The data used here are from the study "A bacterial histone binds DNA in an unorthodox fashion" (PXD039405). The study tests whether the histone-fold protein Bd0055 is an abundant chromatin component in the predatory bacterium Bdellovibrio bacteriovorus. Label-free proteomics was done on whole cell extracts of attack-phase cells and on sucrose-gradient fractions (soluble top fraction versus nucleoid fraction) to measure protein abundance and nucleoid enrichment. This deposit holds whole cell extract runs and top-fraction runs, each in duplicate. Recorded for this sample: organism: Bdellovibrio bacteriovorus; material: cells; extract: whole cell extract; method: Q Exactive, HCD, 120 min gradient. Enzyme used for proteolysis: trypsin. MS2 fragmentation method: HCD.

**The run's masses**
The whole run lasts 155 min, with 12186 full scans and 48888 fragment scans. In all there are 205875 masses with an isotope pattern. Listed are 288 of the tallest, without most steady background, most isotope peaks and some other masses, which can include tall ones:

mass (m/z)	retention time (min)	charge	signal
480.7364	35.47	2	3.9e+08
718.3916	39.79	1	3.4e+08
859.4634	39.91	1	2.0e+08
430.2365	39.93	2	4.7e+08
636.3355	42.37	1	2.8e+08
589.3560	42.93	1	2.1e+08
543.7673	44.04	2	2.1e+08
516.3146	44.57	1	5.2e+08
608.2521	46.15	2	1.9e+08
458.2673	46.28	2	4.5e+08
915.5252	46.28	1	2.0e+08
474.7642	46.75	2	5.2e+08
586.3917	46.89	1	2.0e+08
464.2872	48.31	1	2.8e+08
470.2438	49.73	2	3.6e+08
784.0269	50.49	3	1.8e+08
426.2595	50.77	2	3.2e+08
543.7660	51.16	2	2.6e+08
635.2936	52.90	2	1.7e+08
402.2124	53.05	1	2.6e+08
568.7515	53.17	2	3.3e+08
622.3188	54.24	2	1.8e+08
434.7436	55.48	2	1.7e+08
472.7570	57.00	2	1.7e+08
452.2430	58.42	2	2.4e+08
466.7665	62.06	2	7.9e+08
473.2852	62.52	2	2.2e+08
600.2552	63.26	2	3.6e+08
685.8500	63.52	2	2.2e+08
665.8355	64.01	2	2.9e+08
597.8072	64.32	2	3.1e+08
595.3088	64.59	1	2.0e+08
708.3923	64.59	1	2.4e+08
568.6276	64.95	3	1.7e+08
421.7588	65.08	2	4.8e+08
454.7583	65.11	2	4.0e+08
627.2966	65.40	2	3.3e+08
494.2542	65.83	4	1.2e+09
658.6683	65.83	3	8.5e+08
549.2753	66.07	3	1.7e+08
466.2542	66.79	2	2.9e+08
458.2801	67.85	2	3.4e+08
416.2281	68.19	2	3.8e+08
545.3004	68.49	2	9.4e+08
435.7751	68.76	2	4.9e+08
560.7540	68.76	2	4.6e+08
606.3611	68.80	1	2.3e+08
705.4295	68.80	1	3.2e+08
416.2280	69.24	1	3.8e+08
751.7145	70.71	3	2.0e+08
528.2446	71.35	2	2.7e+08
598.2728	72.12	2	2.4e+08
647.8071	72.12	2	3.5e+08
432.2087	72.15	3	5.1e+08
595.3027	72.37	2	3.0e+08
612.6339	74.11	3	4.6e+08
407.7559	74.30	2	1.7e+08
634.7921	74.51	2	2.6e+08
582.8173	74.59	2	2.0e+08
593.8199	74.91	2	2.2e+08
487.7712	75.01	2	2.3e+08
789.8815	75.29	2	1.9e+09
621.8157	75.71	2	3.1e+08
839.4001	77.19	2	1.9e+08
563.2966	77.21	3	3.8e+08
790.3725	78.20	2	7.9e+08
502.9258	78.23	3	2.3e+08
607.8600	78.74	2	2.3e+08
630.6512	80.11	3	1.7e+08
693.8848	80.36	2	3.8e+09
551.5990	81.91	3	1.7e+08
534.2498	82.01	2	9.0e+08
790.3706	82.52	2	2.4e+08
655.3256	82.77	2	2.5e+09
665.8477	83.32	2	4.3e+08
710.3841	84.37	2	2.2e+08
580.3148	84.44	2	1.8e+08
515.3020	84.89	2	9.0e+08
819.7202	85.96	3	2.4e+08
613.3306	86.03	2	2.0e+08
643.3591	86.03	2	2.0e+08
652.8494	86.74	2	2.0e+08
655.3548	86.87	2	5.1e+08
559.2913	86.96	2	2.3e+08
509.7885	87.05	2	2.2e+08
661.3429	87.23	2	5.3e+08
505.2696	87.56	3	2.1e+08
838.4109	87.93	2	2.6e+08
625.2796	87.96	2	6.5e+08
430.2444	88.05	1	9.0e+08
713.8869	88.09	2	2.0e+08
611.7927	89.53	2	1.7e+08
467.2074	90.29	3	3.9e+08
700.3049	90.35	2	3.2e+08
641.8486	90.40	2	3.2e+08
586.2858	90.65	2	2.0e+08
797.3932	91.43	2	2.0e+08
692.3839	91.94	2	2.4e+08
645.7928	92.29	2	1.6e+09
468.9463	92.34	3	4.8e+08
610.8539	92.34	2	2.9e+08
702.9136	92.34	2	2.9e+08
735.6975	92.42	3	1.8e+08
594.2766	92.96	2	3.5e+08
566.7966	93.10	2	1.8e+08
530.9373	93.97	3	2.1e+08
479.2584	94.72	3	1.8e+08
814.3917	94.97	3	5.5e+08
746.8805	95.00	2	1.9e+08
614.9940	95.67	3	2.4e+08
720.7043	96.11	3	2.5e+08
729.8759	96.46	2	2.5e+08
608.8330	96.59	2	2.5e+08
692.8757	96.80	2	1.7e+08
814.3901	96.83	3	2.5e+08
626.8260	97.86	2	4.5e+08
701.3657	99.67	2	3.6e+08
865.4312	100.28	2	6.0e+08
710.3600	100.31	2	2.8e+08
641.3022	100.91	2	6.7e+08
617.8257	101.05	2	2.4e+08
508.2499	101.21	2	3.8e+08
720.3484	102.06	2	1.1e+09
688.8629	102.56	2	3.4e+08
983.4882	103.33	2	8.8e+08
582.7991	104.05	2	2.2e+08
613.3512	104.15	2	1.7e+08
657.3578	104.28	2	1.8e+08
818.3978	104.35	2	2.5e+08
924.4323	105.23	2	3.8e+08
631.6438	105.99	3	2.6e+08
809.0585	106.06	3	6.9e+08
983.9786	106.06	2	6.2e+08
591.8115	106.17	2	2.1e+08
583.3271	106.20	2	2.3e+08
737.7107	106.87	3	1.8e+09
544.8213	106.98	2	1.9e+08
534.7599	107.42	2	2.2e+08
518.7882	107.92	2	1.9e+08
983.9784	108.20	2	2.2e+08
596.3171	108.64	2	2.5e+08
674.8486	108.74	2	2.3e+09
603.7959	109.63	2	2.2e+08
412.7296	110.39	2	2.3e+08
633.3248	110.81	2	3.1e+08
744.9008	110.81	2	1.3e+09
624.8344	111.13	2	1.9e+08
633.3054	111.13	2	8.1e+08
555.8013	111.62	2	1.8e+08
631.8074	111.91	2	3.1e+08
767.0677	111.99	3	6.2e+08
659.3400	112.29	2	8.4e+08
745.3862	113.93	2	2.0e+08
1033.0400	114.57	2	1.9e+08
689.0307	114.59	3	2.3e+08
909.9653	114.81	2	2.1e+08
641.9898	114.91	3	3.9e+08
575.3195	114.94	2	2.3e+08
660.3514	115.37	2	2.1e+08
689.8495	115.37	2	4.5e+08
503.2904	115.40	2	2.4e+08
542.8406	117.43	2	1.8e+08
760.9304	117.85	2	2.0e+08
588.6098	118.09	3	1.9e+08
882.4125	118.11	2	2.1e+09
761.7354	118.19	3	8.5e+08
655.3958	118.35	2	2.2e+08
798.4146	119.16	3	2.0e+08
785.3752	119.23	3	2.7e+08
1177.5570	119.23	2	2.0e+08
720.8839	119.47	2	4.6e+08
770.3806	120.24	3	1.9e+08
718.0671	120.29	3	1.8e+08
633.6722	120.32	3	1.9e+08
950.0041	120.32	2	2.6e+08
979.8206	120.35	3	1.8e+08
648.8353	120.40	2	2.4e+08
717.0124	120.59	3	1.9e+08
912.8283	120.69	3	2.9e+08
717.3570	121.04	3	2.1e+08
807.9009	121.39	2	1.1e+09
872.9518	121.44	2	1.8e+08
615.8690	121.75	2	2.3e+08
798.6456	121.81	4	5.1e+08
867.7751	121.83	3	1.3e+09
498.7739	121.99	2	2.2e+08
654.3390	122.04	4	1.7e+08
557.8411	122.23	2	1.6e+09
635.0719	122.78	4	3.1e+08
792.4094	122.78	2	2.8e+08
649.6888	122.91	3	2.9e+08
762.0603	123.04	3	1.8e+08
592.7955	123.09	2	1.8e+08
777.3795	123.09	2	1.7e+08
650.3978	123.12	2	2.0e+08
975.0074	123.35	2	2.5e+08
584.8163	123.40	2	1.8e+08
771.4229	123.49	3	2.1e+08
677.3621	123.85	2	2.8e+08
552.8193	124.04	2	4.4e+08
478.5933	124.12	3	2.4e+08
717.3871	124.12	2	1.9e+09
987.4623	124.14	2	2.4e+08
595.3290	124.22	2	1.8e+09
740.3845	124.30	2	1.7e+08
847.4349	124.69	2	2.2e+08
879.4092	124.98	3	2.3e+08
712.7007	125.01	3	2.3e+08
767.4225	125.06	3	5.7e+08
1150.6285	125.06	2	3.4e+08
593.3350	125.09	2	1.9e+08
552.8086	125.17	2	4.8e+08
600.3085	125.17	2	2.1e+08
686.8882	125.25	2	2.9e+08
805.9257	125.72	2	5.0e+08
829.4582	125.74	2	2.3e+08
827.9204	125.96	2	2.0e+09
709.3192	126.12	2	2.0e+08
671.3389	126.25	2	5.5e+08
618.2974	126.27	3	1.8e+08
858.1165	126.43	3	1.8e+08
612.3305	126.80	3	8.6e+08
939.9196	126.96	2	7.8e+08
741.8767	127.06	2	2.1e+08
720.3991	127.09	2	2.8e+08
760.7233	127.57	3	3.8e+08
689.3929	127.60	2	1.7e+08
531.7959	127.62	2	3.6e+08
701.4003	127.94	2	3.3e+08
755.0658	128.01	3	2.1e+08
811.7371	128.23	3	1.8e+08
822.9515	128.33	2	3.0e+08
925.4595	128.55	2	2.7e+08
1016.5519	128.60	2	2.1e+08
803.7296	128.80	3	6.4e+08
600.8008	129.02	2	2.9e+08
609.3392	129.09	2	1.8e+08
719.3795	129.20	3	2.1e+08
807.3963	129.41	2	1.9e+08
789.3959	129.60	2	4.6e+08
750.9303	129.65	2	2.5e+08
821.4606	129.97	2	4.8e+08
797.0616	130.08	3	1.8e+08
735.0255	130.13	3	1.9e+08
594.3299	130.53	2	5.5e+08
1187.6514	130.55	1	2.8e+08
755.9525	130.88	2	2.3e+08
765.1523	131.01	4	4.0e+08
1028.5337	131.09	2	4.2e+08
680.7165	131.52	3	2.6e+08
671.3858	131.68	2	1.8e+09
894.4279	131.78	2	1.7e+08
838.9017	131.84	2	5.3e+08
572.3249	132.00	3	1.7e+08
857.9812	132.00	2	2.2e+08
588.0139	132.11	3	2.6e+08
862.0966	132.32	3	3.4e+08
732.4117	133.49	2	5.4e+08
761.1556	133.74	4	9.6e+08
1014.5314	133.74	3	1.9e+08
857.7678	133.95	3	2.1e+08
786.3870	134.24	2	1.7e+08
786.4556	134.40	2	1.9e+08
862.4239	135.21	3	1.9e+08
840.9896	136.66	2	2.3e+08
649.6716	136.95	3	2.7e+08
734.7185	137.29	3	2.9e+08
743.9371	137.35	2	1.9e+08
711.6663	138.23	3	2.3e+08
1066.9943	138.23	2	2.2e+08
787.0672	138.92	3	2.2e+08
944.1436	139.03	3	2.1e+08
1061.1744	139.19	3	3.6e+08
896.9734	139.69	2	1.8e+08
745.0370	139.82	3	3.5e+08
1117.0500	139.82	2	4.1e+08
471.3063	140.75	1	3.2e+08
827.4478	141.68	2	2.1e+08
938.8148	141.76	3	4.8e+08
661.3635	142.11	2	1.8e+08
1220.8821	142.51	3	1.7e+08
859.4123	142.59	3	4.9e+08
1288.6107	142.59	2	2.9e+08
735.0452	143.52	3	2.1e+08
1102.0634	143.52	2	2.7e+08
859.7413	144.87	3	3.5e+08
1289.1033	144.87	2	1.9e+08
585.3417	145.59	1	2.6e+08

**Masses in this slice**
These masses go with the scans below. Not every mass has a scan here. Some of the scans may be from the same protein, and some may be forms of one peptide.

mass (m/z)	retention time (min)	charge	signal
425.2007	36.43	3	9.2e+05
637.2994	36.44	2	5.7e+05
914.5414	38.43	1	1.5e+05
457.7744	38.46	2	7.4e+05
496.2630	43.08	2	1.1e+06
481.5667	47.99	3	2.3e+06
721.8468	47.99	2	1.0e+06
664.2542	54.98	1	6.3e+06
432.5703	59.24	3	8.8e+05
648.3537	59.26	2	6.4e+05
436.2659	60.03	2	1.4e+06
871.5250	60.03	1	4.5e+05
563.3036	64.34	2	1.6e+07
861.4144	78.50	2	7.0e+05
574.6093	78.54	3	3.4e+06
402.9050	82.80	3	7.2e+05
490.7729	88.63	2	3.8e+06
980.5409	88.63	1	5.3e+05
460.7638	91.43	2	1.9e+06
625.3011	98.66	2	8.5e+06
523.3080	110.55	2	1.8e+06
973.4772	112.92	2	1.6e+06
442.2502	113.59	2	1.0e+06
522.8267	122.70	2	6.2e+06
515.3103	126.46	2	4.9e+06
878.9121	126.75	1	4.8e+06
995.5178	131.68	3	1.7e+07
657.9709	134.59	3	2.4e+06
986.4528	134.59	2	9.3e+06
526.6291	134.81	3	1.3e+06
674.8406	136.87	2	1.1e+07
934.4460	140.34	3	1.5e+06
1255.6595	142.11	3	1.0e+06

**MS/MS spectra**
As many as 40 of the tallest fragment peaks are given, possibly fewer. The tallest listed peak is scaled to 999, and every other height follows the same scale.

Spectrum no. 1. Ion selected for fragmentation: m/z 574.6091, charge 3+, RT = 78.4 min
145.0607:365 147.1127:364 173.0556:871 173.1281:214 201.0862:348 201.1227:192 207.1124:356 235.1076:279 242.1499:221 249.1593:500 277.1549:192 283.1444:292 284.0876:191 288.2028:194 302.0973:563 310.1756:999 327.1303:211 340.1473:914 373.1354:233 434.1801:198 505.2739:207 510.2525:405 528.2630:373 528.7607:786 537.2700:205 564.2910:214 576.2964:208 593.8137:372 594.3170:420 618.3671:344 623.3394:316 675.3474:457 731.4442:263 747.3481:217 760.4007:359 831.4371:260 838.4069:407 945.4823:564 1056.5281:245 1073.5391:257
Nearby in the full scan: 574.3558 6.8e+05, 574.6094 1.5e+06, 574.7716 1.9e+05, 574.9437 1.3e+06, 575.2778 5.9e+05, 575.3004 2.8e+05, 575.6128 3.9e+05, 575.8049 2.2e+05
Peak assignments: 145.0607 = a2, 147.1127 = y1, 173.0556 = b2, 201.0862 = int(EA), 207.1124 = int(AY-CO), 235.1076 = int(AY), 242.1499 = int(LQ), 249.1593 = int(YL-CO), 277.1549 = int(YL), 284.0876 = b3-H2O, 302.0973 = b3, 310.1756 = y2, 373.1354 = b4, 510.2525 = y4, 528.2630 = y9-H2O++, 528.7607 = y9-NH3++, 537.2700 = y9++, 593.8137 = y10++, 594.3170 = y10++ isotope, 623.3394 = y5, 675.3474 = y11++, 760.4007 = y6, 831.4371 = y7, 945.4823 = y8, 1073.5391 = y9
Best match: GDEAYLQNAHIAEYK 0.99
Source protein: SsrA-binding protein (smpB, Q6MQ46)

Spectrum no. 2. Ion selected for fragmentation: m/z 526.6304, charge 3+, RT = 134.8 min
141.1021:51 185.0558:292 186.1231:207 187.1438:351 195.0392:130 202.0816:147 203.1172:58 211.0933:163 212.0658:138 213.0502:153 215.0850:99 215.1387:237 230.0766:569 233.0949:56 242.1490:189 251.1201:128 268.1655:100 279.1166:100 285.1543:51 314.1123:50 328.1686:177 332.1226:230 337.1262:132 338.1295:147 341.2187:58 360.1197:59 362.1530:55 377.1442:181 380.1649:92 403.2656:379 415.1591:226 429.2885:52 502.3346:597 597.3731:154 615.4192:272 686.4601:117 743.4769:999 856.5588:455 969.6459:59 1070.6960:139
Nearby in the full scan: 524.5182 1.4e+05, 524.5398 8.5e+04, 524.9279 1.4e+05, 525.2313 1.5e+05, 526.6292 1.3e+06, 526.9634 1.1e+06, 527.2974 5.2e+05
Peak assignments: 242.1490 = int(AVA), 615.4192 = y6, 743.4769 = y7, 856.5588 = y8
Best match: MSRSQMLQAVAKVK picked at isotope +1 0.50; other 0.50
Source protein: Probable GTP-binding protein EngB (engB, Q6MPP2), if the peptide is right

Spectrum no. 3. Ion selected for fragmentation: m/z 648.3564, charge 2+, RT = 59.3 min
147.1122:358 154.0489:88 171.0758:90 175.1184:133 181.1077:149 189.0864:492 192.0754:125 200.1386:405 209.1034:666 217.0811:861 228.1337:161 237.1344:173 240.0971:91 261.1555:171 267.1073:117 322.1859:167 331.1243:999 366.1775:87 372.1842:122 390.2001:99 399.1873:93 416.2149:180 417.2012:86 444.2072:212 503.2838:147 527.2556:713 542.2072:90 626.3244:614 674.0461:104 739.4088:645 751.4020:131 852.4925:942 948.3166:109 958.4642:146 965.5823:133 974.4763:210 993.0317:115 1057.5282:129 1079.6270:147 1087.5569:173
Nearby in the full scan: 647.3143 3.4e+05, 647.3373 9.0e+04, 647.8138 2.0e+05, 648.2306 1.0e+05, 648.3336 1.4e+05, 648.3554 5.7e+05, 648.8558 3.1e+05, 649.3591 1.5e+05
Peak assignments: 147.1122 = y1, 189.0864 = a2, 200.1386 = int(NI-CO), 217.0811 = b2, 228.1337 = int(NI), 237.1344 = int(VH), 261.1555 = y2, 267.1073 = int(HE), 331.1243 = b3, 366.1775 = int(VHE), 372.1842 = y3-H2O, 390.2001 = y3, 416.2149 = a4, 444.2072 = b4, 527.2556 = y4, 626.3244 = y5, 739.4088 = y6, 852.4925 = y7, 965.5823 = y8, 1079.6270 = y9
Best match: SENILIVHENK 0.90
Source protein: SsrA-binding protein (smpB, Q6MQ46)

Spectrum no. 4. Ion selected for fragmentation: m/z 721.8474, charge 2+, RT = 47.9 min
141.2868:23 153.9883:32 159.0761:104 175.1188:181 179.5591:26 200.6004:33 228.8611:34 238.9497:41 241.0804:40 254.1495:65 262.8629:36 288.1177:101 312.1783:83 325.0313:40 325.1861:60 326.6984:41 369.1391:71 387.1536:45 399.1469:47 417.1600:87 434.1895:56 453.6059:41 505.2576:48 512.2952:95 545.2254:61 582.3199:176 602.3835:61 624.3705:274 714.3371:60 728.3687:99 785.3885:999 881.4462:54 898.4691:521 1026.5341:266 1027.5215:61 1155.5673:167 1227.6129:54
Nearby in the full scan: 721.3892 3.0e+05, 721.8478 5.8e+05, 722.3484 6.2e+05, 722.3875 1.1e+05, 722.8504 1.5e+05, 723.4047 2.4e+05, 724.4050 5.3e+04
Peak assignments: 159.0761 = b2, 175.1188 = y1, 288.1177 = b3, 312.1783 = y2, 369.1391 = int(EEQ-H2O), 387.1536 = int(EEQ), 399.1469 = b4-H2O, 417.1600 = b4, 505.2576 = y9-NH3++, 512.2952 = y4, 545.2254 = b5, 728.3687 = y6, 785.3885 = y7, 881.4462 = y8-NH3, 898.4691 = y8, 1026.5341 = y9, 1155.5673 = y10
Best match: SAEEQLGSETVHR 0.99
Source protein: Uncharacterized protein (Bd0192, Q6MRA0)

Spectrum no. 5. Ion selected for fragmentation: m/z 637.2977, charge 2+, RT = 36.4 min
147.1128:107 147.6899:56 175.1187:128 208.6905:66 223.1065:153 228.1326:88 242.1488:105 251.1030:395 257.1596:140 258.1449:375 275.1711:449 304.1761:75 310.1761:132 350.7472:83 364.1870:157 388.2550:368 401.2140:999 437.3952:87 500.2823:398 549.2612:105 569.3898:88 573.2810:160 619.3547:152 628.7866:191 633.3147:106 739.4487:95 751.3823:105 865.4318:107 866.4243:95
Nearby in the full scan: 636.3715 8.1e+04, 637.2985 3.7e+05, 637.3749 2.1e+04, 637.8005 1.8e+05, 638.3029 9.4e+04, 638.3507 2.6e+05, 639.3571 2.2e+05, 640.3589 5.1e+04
Peak assignments: 175.1187 = y1, 401.2140 = y3, 500.2823 = y4, 549.2612 = y9-H2O++, 628.7866 = parent-NH3++, 751.3823 = y6, 865.4318 = y7
Best match: ASSYNNHVPER 0.95
Source protein: SsrA-binding protein (smpB, Q6MQ46)

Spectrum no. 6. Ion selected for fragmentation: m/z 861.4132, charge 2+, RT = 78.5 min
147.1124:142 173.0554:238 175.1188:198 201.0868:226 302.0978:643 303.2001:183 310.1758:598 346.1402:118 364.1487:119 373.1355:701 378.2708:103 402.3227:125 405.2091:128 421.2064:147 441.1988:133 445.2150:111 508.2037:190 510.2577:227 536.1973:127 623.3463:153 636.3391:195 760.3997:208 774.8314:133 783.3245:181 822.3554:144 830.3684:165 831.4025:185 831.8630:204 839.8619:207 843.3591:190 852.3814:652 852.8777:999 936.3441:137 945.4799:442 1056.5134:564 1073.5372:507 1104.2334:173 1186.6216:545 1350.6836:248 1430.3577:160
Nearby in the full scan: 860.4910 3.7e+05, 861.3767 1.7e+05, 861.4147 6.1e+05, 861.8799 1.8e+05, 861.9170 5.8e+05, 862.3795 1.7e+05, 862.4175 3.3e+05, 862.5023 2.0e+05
Same neutral mass as scan 1, at another charge and at about the same time. Recurring here: that scan's b4, y1, y2, y4, y5, y6, y8 and y9.
Peak assignments: 147.1124 = y1, 173.0554 = b2, 201.0868 = int(EA), 302.0978 = b3, 310.1758 = y2, 346.1402 = int(EAY-H2O), 364.1487 = int(EAY), 373.1355 = b4, 421.2064 = y3-H2O, 508.2037 = a5, 510.2577 = y4, 536.1973 = b5, 623.3463 = y5, 760.3997 = y6, 945.4799 = y8, 1056.5134 = y9-NH3, 1073.5372 = y9, 1186.6216 = y10
Best match: GDEAYLQNAHIAEYK 0.99
Source protein: SsrA-binding protein (smpB, Q6MQ46)

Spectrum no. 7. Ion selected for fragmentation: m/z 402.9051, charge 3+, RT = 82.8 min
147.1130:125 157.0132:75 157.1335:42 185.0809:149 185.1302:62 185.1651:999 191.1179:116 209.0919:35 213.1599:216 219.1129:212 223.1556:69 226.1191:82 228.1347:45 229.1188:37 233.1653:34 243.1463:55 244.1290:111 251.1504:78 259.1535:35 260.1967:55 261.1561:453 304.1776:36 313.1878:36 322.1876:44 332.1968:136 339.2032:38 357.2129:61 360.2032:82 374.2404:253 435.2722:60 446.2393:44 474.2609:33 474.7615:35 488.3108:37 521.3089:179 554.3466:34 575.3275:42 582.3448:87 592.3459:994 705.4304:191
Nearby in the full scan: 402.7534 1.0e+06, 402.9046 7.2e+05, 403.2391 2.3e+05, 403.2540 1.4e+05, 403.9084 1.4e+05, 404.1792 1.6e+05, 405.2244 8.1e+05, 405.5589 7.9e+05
Peak assignments: 147.1130 = y1, 223.1556 = a2, 251.1504 = b2, 260.1967 = y2, 304.1776 = b3-H2O, 313.1878 = y5++, 322.1876 = b3, 360.2032 = b6++, 435.2722 = b4, 474.2609 = b8++, 474.7615 = b8++ isotope, 488.3108 = y4, 554.3466 = a5, 582.3448 = b5
Best match: HLALFHVELK 0.90
Source protein: Uncharacterized protein (Bd0192, Q6MRA0)
Looks chimeric with: VIAFLNK, 2+, precursor 402.75. Ions: 213.1599 = b2, 261.1561 = y2, 374.2404 = y3, 521.3089 = y4, 592.3459 = y5, 705.4304 = y6

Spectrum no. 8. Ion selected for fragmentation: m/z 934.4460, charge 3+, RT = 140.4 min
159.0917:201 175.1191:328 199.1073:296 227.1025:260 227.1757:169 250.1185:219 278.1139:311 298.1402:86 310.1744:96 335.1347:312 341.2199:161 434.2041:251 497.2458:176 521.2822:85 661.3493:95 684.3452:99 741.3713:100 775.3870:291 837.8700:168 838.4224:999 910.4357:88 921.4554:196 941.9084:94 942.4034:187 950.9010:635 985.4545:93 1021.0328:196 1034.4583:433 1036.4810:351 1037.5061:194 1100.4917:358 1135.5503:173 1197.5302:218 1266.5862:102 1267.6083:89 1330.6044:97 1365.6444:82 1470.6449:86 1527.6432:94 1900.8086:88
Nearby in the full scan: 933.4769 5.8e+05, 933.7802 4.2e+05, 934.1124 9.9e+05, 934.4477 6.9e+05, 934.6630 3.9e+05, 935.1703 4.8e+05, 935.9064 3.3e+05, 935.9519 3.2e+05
Peak assignments: 175.1191 = y1, 227.1757 = b2, 278.1139 = int(GYG), 341.2199 = b3, 521.2822 = y5, 684.3452 = y6, 741.3713 = y7, 838.4224 = y8, 921.4554 = y9-CH4SO, 985.4545 = y9, 1036.4810 = y10-CH4SO, 1100.4917 = y10, 1135.5503 = y11-CH4SO, 1330.6044 = y12
Best match: LLNFFELDQSYVMVDM(ox)PGYGFAAR picked at isotope +2 0.90
Source protein: Probable GTP-binding protein EngB (engB, Q6MPP2)

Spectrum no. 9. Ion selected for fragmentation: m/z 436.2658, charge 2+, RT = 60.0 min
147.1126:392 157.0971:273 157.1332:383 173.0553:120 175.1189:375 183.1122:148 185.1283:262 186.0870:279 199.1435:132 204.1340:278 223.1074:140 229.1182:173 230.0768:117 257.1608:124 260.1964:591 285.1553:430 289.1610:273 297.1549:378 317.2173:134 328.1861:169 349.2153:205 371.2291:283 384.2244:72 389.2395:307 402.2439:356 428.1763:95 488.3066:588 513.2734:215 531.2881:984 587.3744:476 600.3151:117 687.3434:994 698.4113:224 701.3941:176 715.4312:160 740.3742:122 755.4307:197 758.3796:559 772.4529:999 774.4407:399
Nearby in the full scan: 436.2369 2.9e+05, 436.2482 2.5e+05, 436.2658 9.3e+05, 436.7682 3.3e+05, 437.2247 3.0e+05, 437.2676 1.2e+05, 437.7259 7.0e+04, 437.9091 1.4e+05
Peak assignments: 147.1126 = y1, 157.0971 = b2, 186.0870 = int(GQ), 199.1435 = int(VV), 229.1182 = int(VE), 257.1608 = a3, 260.1964 = y2, 285.1553 = b3, 328.1861 = int(VVE), 349.2153 = y6-H2O++, 371.2291 = y3-H2O, 384.2244 = b4, 389.2395 = y3, 488.3066 = y4, 587.3744 = y5, 698.4113 = y6-NH3, 715.4312 = y6, 755.4307 = y7-NH3, 772.4529 = y7
Best match: VGQVVELK 0.99
Source protein: Uncharacterized protein (Bd0192, Q6MRA0)

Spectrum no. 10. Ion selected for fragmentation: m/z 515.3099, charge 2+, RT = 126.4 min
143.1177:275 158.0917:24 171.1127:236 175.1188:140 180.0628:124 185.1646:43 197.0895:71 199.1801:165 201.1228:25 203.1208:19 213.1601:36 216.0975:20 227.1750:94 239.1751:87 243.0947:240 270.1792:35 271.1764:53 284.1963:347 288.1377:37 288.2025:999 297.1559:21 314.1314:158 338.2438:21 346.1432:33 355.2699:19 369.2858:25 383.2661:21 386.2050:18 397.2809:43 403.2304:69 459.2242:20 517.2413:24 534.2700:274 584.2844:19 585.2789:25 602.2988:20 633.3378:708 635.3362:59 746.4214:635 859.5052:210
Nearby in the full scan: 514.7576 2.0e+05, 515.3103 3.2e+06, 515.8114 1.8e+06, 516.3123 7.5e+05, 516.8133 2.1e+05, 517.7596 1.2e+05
Peak assignments: 143.1177 = a2, 158.0917 = y1-NH3, 171.1127 = b2, 175.1188 = y1, 185.1646 = int(LV-CO), 199.1801 = int(LL-CO), 213.1601 = int(LV), 227.1750 = int(LL), 271.1764 = y2-NH3, 284.1963 = b3, 288.2025 = y2, 346.1432 = int(VMD), 369.2858 = a4, 386.2050 = y3-NH3, 397.2809 = b4, 403.2304 = y3, 459.2242 = int(LVMD), 517.2413 = y4-NH3, 534.2700 = y4, 633.3378 = y5, 746.4214 = y6, 859.5052 = y7
Best match: GLLLVMDIR 0.99
Source protein: Probable GTP-binding protein EngB (engB, Q6MPP2)

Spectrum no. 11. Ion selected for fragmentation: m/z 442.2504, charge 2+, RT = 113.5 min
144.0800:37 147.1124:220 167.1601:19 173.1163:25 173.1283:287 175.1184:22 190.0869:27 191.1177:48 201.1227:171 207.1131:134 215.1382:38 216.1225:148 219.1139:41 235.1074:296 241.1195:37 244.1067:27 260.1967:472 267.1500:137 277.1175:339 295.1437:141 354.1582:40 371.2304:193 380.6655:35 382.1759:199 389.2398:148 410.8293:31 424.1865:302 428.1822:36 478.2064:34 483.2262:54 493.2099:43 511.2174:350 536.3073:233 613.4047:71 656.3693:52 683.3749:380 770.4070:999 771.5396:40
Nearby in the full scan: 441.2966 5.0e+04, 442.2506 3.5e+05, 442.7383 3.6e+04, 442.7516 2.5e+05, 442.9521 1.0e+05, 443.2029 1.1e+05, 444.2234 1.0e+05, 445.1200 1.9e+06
Peak assignments: 147.1124 = y1, 173.1283 = a2, 201.1227 = b2, 207.1131 = int(SF-CO), 235.1074 = int(SF), 260.1967 = y2, 267.1500 = int(FF-CO), 277.1175 = int(FE), 295.1437 = int(FF), 371.2304 = y3-H2O, 382.1759 = int(SFF), 389.2398 = y3, 424.1865 = int(FFE), 511.2174 = int(SFFE), 536.3073 = y4, 683.3749 = y5, 770.4070 = y6
Best match: ISFFEIK 0.99
Source protein: Outer membrane lipoprotein BamD-like domain-containing protein (Bd0006, Q6MRR6)

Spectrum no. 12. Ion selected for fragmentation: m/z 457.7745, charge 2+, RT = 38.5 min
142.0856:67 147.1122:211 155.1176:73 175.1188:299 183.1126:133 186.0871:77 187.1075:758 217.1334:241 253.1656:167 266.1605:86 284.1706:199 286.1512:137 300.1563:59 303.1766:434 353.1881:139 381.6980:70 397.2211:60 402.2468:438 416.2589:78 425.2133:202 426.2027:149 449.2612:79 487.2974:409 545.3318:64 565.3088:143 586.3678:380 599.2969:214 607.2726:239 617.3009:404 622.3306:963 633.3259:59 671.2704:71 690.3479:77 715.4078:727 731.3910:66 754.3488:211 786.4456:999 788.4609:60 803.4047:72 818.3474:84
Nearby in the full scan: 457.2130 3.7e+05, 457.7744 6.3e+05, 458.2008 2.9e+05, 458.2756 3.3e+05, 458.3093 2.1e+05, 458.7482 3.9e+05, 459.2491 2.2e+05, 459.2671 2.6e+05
Peak assignments: 175.1188 = y1, 183.1126 = b2-NH3, 286.1512 = y3-NH3, 300.1563 = int(AEV), 303.1766 = y3, 416.2589 = y4, 449.2612 = parent-NH3++, 487.2974 = y5, 586.3678 = y6, 715.4078 = y7, 786.4456 = y8
Best match: KAEVAIAGR 0.99
Source protein: Probable GTP-binding protein EngB (engB, Q6MPP2)

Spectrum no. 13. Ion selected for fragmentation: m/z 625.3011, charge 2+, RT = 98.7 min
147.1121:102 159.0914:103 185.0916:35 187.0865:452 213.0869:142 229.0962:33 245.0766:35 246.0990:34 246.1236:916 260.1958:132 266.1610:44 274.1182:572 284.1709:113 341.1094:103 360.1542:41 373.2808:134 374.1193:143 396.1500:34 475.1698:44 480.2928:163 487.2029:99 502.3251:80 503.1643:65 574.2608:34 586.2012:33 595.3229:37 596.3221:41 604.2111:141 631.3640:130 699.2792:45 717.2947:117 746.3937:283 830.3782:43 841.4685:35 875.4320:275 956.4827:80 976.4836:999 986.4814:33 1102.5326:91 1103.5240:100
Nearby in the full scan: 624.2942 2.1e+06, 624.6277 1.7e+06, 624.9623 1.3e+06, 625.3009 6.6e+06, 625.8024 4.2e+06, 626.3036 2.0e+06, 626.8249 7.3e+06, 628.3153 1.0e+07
Peak assignments: 147.1121 = y1, 159.0914 = immonium W, 245.0766 = int(ED), 246.1236 = a2, 260.1958 = y2, 274.1182 = b2, 373.2808 = y3, 374.1193 = int(EDE), 475.1698 = int(TEDE), 487.2029 = int(DEEL), 502.3251 = y4, 503.1643 = int(EDEE), 631.3640 = y5, 746.3937 = y6, 875.4320 = y7, 976.4836 = y8
Best match: SWTEDEELLK 0.99
Source protein: Probable GTP-binding protein EngB (engB, Q6MPP2)

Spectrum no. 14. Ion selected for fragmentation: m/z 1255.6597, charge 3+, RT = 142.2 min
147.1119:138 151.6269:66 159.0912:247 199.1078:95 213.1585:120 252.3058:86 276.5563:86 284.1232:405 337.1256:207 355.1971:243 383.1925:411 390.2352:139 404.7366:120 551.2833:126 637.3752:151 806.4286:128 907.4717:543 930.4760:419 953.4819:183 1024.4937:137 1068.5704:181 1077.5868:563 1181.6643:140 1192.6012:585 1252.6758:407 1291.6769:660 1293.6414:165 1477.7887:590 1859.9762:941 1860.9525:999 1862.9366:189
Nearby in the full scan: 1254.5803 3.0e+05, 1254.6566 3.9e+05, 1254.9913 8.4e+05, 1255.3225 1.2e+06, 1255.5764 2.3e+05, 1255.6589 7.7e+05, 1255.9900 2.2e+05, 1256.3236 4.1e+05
Peak assignments: 147.1119 = y1, 159.0912 = immonium W, 213.1585 = b2, 284.1232 = int(PEG), 383.1925 = int(PEGV), 390.2352 = y4, 637.3752 = b6-H2O, 806.4286 = y8, 907.4717 = y9, 930.4760 = y19++, 1068.5704 = b10, 1077.5868 = y11, 1181.6643 = b11, 1192.6012 = y12, 1252.6758 = b12, 1291.6769 = y13, 1477.7887 = y15, 1859.9762 = y19
Best match: VLVNQTLQGDLAYTWSLPEGVSVVDGITSDTLSGVK picked at isotope +3 0.90
Source protein: Uncharacterized protein (Bd0192, Q6MRA0)

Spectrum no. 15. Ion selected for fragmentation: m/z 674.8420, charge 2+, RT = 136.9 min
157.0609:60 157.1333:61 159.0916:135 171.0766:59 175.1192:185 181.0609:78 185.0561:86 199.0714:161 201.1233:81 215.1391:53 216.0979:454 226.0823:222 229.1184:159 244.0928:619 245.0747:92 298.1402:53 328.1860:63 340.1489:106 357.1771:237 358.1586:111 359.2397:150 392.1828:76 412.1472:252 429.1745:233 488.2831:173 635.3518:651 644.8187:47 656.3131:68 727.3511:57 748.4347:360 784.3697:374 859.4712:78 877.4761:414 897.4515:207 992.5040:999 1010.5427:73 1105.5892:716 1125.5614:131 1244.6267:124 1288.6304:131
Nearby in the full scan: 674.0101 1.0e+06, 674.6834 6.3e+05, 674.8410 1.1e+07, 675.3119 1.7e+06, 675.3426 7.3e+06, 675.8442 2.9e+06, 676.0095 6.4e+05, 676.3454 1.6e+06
Peak assignments: 175.1192 = y1, 201.1233 = int(LD-CO), 216.0979 = a2, 226.0823 = b2-H2O, 229.1184 = int(LD), 244.0928 = b2, 245.0747 = int(DE), 340.1489 = b3-NH3, 357.1771 = b3, 358.1586 = int(ELD), 359.2397 = y3, 488.2831 = y4, 635.3518 = y5, 748.4347 = y6, 859.4712 = y7-H2O, 877.4761 = y7, 992.5040 = y8, 1105.5892 = y9
Best match: NELDEIFEALR 0.99
Source protein: SsrA-binding protein (smpB, Q6MQ46)

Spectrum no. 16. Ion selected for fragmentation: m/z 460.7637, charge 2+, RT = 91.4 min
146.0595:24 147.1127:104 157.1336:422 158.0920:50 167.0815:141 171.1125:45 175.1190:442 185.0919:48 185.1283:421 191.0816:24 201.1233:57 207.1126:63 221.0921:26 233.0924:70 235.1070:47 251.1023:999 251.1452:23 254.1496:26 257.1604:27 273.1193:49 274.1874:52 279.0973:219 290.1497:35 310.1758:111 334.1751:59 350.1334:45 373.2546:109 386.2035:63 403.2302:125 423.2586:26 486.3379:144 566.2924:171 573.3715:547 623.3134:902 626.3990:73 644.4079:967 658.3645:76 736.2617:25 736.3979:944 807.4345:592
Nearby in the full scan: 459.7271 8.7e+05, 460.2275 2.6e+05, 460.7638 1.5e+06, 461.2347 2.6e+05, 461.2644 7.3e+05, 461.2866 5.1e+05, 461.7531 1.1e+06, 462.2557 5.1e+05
Peak assignments: 157.1336 = a2, 158.0920 = y1-NH3, 171.1125 = int(LG), 175.1190 = y1, 185.1283 = b2, 221.0921 = int(GY), 273.1193 = y2-NH3, 334.1751 = int(LGY), 386.2035 = y3-NH3, 403.2302 = y3, 566.2924 = y4, 623.3134 = y5, 736.3979 = y6, 807.4345 = y7
Best match: IALGYLDR 0.99
Source protein: Outer membrane lipoprotein BamD-like domain-containing protein (Bd0006, Q6MRR6)

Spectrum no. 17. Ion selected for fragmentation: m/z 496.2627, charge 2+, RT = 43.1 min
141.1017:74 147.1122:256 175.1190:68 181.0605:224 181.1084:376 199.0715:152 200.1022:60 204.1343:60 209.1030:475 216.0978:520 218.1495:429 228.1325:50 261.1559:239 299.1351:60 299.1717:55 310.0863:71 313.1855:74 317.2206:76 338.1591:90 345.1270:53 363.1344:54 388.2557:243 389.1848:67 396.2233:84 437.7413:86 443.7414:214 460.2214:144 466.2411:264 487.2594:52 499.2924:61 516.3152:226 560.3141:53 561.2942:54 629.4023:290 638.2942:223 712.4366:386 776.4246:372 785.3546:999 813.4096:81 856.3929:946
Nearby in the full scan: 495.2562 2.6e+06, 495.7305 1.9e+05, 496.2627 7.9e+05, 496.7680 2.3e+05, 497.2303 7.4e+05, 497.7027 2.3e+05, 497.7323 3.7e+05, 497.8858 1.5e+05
Peak assignments: 147.1122 = y1, 199.0715 = b2-NH3, 216.0978 = b2, 218.1495 = y2, 299.1351 = b3-CH4SO, 299.1717 = int(QAV), 313.1855 = int(LQA), 317.2206 = y3, 345.1270 = b3-H2O, 363.1344 = b3, 388.2557 = y4, 389.1848 = int(QM(ox)L), 460.2214 = int(M(ox)LQA), 487.2594 = parent-H2O++, 499.2924 = y5-NH3, 516.3152 = y5, 629.4023 = y6, 712.4366 = y7-CH4SO, 776.4246 = y7
Best match: SQM(ox)LQAVAK 0.90
Source protein: Probable GTP-binding protein EngB (engB, Q6MPP2)
Looks chimeric with: HAFGDQYR, 2+, precursor 497.23. Ions: 175.1190 = y1, 209.1030 = b2, 466.2411 = y3, 638.2942 = y5, 785.3546 = y6, 856.3929 = y7

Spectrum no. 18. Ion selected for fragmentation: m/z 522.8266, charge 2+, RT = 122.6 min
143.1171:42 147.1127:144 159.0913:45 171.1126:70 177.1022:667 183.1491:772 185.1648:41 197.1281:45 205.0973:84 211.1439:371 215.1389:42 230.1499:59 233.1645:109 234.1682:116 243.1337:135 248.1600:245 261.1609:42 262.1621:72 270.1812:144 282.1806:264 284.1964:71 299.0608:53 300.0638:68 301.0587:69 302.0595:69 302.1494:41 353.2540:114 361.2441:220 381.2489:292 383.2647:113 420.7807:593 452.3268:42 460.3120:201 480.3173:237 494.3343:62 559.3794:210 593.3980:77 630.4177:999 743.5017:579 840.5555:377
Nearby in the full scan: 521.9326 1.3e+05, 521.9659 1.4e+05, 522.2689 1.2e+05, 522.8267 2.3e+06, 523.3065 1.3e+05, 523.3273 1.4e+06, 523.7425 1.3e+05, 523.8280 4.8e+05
Peak assignments: 143.1171 = int(AV-CO), 147.1127 = y1, 171.1126 = int(AV), 177.1022 = a2, 183.1491 = int(PL-CO), 197.1281 = int(LT-H2O), 205.0973 = b2, 211.1439 = int(PL), 215.1389 = int(LT), 230.1499 = y2-H2O, 248.1600 = y2, 270.1812 = int(AVV), 282.1806 = int(PLA), 284.1964 = int(LAV), 302.1494 = b3, 361.2441 = y3, 381.2489 = int(PLAV), 383.2647 = int(LAVV), 420.7807 = y8++, 460.3120 = y4, 480.3173 = int(PLAVV), 559.3794 = y5, 593.3980 = int(PLAVVL), 630.4177 = y6, 743.5017 = y7, 840.5555 = y8
Best match: GFPLAVVLTK 0.99
Source protein: Probable GTP-binding protein EngB (engB, Q6MPP2)

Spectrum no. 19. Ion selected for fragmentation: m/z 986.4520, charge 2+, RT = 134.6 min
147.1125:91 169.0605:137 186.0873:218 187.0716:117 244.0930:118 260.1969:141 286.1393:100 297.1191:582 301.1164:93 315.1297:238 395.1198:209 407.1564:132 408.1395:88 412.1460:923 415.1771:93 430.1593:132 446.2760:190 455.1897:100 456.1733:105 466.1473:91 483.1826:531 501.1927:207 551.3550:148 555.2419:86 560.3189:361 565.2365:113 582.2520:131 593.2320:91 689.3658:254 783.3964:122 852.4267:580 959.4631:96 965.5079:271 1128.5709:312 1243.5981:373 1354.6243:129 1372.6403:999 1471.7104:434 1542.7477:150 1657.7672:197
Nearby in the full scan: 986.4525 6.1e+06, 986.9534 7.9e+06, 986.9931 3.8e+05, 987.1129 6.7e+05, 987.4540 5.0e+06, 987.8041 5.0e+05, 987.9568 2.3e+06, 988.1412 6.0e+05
Peak assignments: 147.1125 = y1, 169.0605 = b2-H2O, 186.0873 = int(GQ), 187.0716 = b2, 244.0930 = int(QD), 260.1969 = y2, 286.1393 = int(DAV), 297.1191 = b3-H2O, 301.1164 = int(GQD), 315.1297 = b3, 407.1564 = int(YEN), 408.1395 = int(EDY), 412.1460 = b4-H2O, 430.1593 = b4, 446.2760 = y3, 483.1826 = b5-H2O, 501.1927 = b5, 555.2419 = int(DYIY), 560.3189 = y4, 582.2520 = b6-H2O, 593.2320 = int(YENW), 689.3658 = y5, 852.4267 = y6, 965.5079 = y7, 1128.5709 = y8, 1243.5981 = y9, 1354.6243 = y10-H2O, 1372.6403 = y10, 1471.7104 = y11, 1542.7477 = y12, 1657.7672 = y13
Best match: EGQDAVEDYIYENWIK 0.99
Source protein: Probable GTP-binding protein EngB (engB, Q6MPP2)

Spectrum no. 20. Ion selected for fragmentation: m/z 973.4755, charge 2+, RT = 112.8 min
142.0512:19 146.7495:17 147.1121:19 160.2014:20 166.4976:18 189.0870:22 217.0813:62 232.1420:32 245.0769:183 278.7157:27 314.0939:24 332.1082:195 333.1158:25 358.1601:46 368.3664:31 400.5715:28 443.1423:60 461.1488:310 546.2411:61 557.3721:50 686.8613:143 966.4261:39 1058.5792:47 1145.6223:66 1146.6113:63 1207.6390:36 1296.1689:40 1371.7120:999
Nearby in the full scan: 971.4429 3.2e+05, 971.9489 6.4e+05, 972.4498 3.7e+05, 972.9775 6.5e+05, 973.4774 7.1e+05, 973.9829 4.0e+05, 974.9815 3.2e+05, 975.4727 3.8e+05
Peak assignments: 189.0870 = a2, 217.0813 = b2, 232.1420 = y2, 245.0769 = int(ED), 314.0939 = b3-H2O, 332.1082 = b3, 358.1601 = int(DEI), 443.1423 = b4-H2O, 461.1488 = b4, 557.3721 = y5, 1058.5792 = y10, 1145.6223 = y11, 1371.7120 = y13
Best match: SEDEIPESGTDEVILVGR picked at isotope +1 0.90
Source protein: Uncharacterized protein (Bd0192, Q6MRA0)

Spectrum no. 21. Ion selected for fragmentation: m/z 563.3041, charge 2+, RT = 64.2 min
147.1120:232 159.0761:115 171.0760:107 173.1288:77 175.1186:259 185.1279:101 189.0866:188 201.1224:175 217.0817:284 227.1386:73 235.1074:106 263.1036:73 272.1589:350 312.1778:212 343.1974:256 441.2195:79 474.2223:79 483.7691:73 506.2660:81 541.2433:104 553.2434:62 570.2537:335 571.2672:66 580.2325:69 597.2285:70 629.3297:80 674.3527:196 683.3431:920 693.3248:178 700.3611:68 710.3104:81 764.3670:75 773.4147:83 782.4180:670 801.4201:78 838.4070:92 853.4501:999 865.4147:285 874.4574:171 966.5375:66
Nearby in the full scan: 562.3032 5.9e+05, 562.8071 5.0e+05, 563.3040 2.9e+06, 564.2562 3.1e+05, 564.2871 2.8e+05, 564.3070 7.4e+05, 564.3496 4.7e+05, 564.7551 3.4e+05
Peak assignments: 159.0761 = b2, 175.1186 = y1, 185.1279 = int(AI), 272.1589 = b3, 312.1778 = y2, 343.1974 = b4, 441.2195 = y3, 483.7691 = y8++, 553.2434 = y4-NH3, 570.2537 = y4, 683.3431 = y5, 782.4180 = y6, 853.4501 = y7, 966.5375 = y8
Best match: SAIAVLEEHR picked at isotope +1 0.90
Source protein: Outer membrane lipoprotein BamD-like domain-containing protein (Bd0006, Q6MRR6)

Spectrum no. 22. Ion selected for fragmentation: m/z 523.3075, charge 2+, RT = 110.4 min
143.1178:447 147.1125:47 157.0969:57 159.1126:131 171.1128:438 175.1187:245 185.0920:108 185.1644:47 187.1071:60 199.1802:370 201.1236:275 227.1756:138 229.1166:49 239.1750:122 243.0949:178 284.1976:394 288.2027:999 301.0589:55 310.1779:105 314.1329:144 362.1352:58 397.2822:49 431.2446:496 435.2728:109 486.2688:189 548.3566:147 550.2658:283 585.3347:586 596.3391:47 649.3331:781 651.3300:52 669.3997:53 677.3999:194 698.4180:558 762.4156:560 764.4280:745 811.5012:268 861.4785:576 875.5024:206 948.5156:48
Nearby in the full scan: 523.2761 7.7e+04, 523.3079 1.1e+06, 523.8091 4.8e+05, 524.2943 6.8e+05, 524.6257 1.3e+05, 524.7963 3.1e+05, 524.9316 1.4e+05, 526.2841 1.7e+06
Compared with scan 10, this peptide measures about 16.00 Da heavier. Recurring here: that scan's b2, b3, b4, y1 and y2. Shifted by that mass: that scan's y4 to 550.2658, y5 to 649.3331, y6 to 762.4156, y7 to 875.5024.
Peak assignments: 143.1178 = a2, 171.1128 = b2, 175.1187 = y1, 199.1802 = int(LL-CO), 201.1236 = int(DI-CO), 227.1756 = int(LL), 229.1166 = int(DI), 284.1976 = b3, 288.2027 = y2, 362.1352 = int(VM(ox)D), 397.2822 = b4, 486.2688 = y4-CH4SO, 550.2658 = y4, 585.3347 = y5-CH4SO, 649.3331 = y5, 698.4180 = y6-CH4SO, 762.4156 = y6, 811.5012 = y7-CH4SO, 875.5024 = y7
Best match: GLLLVM(ox)DIR 0.99
Source protein: Probable GTP-binding protein EngB (engB, Q6MPP2)
Looks chimeric with: VSPSELLFR, 2+, precursor 524.30. Ions: 187.1071 = b2, 435.2728 = y3, 548.3566 = y4, 677.3999 = y5, 764.4280 = y6, 861.4785 = y7, 948.5156 = y8

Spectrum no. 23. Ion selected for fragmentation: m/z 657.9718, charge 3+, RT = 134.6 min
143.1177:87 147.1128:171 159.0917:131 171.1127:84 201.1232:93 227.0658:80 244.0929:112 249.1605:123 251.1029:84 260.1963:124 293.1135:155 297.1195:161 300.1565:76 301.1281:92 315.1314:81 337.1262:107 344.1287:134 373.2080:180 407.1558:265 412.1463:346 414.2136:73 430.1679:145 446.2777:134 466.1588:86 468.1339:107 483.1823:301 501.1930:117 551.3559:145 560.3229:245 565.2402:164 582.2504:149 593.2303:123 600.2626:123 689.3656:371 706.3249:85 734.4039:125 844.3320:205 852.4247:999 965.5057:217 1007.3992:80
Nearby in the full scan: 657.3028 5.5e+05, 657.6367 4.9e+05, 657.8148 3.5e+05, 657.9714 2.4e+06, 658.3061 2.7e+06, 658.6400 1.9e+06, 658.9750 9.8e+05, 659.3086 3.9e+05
The same neutral mass as scan 19, in a different charge state and at about the same time. The peaks in common include scan 19's b5, y1, y2, y3, y4, y5, y6 and y7.
Peak assignments: 143.1177 = int(AV-CO), 147.1128 = y1, 159.0917 = immonium W, 171.1127 = int(AV), 244.0929 = int(QD), 260.1963 = y2, 293.1135 = int(YE), 297.1195 = b3-H2O, 300.1565 = int(AVE), 301.1281 = int(NW), 315.1314 = b3, 407.1558 = int(YEN), 412.1463 = b4-H2O, 414.2136 = int(NWI), 446.2777 = y3, 483.1823 = b5-H2O, 501.1930 = b5, 560.3229 = y4, 582.2504 = b6-H2O, 600.2626 = b6, 689.3656 = y5, 844.3320 = b8, 852.4247 = y6, 965.5057 = y7, 1007.3992 = b9
Best match: EGQDAVEDYIYENWIK 0.99
Source protein: Probable GTP-binding protein EngB (engB, Q6MPP2)

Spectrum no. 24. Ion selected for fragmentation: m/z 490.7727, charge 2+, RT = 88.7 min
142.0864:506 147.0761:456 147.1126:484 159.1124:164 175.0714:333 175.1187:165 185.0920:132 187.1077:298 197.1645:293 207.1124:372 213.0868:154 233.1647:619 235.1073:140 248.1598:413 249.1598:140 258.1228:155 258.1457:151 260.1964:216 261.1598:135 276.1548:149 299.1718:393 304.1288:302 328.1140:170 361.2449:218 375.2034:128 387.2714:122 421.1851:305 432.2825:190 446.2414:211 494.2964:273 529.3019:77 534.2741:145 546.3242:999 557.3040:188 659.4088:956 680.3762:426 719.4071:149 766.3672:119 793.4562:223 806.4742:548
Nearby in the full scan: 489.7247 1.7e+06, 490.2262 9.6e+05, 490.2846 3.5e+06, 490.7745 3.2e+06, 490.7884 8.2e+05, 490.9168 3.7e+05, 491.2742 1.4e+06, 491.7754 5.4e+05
Peak assignments: 147.0761 = a2, 147.1126 = y1, 175.0714 = b2, 207.1124 = int(SF-CO), 233.1647 = int(FI-CO), 235.1073 = int(SF), 248.1598 = y2, 261.1598 = int(FI), 299.1718 = int(INA), 304.1288 = b3-H2O, 361.2449 = y3, 375.2034 = int(FIN), 432.2825 = y4, 446.2414 = int(FINA), 529.3019 = y5-NH3, 546.3242 = y5, 659.4088 = y6, 806.4742 = y7
Best match: SSFINALTK 0.99
Source protein: Probable GTP-binding protein EngB (engB, Q6MPP2)

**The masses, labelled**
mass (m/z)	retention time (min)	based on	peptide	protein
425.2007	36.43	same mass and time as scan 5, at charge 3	ASSYNNHVPER	smpB
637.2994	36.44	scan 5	ASSYNNHVPER	smpB
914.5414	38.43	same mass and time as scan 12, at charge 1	KAEVAIAGR	engB
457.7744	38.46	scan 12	KAEVAIAGR	engB
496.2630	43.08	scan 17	SQM(ox)LQAVAK	engB
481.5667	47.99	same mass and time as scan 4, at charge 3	SAEEQLGSETVHR	Uncharacterized protein (Q6MRA0)
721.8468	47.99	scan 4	SAEEQLGSETVHR	Uncharacterized protein (Q6MRA0)
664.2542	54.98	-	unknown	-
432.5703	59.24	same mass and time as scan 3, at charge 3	SENILIVHENK	smpB
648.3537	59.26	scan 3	SENILIVHENK	smpB
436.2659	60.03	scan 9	VGQVVELK	Uncharacterized protein (Q6MRA0)
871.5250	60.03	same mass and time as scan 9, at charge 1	VGQVVELK	Uncharacterized protein (Q6MRA0)
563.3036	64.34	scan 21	SAIAVLEEHR picked at isotope +1	Outer membrane lipoprotein BamD-like domain-containing protein (Q6MRR6)
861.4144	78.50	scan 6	GDEAYLQNAHIAEYK	smpB
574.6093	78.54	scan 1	GDEAYLQNAHIAEYK	smpB
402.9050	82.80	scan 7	HLALFHVELK	Uncharacterized protein (Q6MRA0)
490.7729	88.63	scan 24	SSFINALTK	engB
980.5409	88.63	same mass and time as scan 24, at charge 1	SSFINALTK	engB
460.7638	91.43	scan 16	IALGYLDR	Outer membrane lipoprotein BamD-like domain-containing protein (Q6MRR6)
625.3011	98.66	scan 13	SWTEDEELLK	engB
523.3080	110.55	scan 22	GLLLVM(ox)DIR	engB
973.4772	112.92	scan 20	SEDEIPESGTDEVILVGR picked at isotope +1	Uncharacterized protein (Q6MRA0)
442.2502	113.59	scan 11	ISFFEIK	Outer membrane lipoprotein BamD-like domain-containing protein (Q6MRR6)
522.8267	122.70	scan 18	GFPLAVVLTK	engB
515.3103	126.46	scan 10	GLLLVMDIR	engB
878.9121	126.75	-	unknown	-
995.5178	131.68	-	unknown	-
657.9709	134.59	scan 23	EGQDAVEDYIYENWIK	engB
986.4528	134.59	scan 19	EGQDAVEDYIYENWIK	engB
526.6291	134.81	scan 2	MSRSQMLQAVAKVK picked at isotope +1 (only a guess)	engB, if the peptide is right
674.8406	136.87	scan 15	NELDEIFEALR	smpB
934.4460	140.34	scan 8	LLNFFELDQSYVMVDM(ox)PGYGFAAR picked at isotope +2	engB
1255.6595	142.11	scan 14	VLVNQTLQGDLAYTWSLPEGVSVVDGITSDTLSGVK picked at isotope +3	Uncharacterized protein (Q6MRA0)

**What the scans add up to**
- Scans 1, 3, 5, 6 and 15: 4 peptides of SsrA-binding protein (smpB, Q6MQ46). These scans cover residues 2-12, 54-79 and 88-98 of its 152 residues.
- Scans 4, 7, 9, 14 and 20: 5 peptides of Uncharacterized protein (Bd0192, Q6MRA0). These scans cover residues 48-119 and 170-182 of its 185 residues.
- Scans 8, 10, 12, 13, 17, 18, 19, 22, 23 and 24: 8 peptides of Probable GTP-binding protein EngB (engB, Q6MPP2). These scans cover residues 31-39, 45-53, 68-91, 115-123, 125-134, 141-150, 157-165 and 184-199 of its 200 residues. Scan 2 may belong here too.
- Scans 11, 16 and 21: 3 peptides of Outer membrane lipoprotein BamD-like domain-containing protein (Bd0006, Q6MRR6). These scans cover residues 38-45, 66-72 and 225-234 of its 265 residues.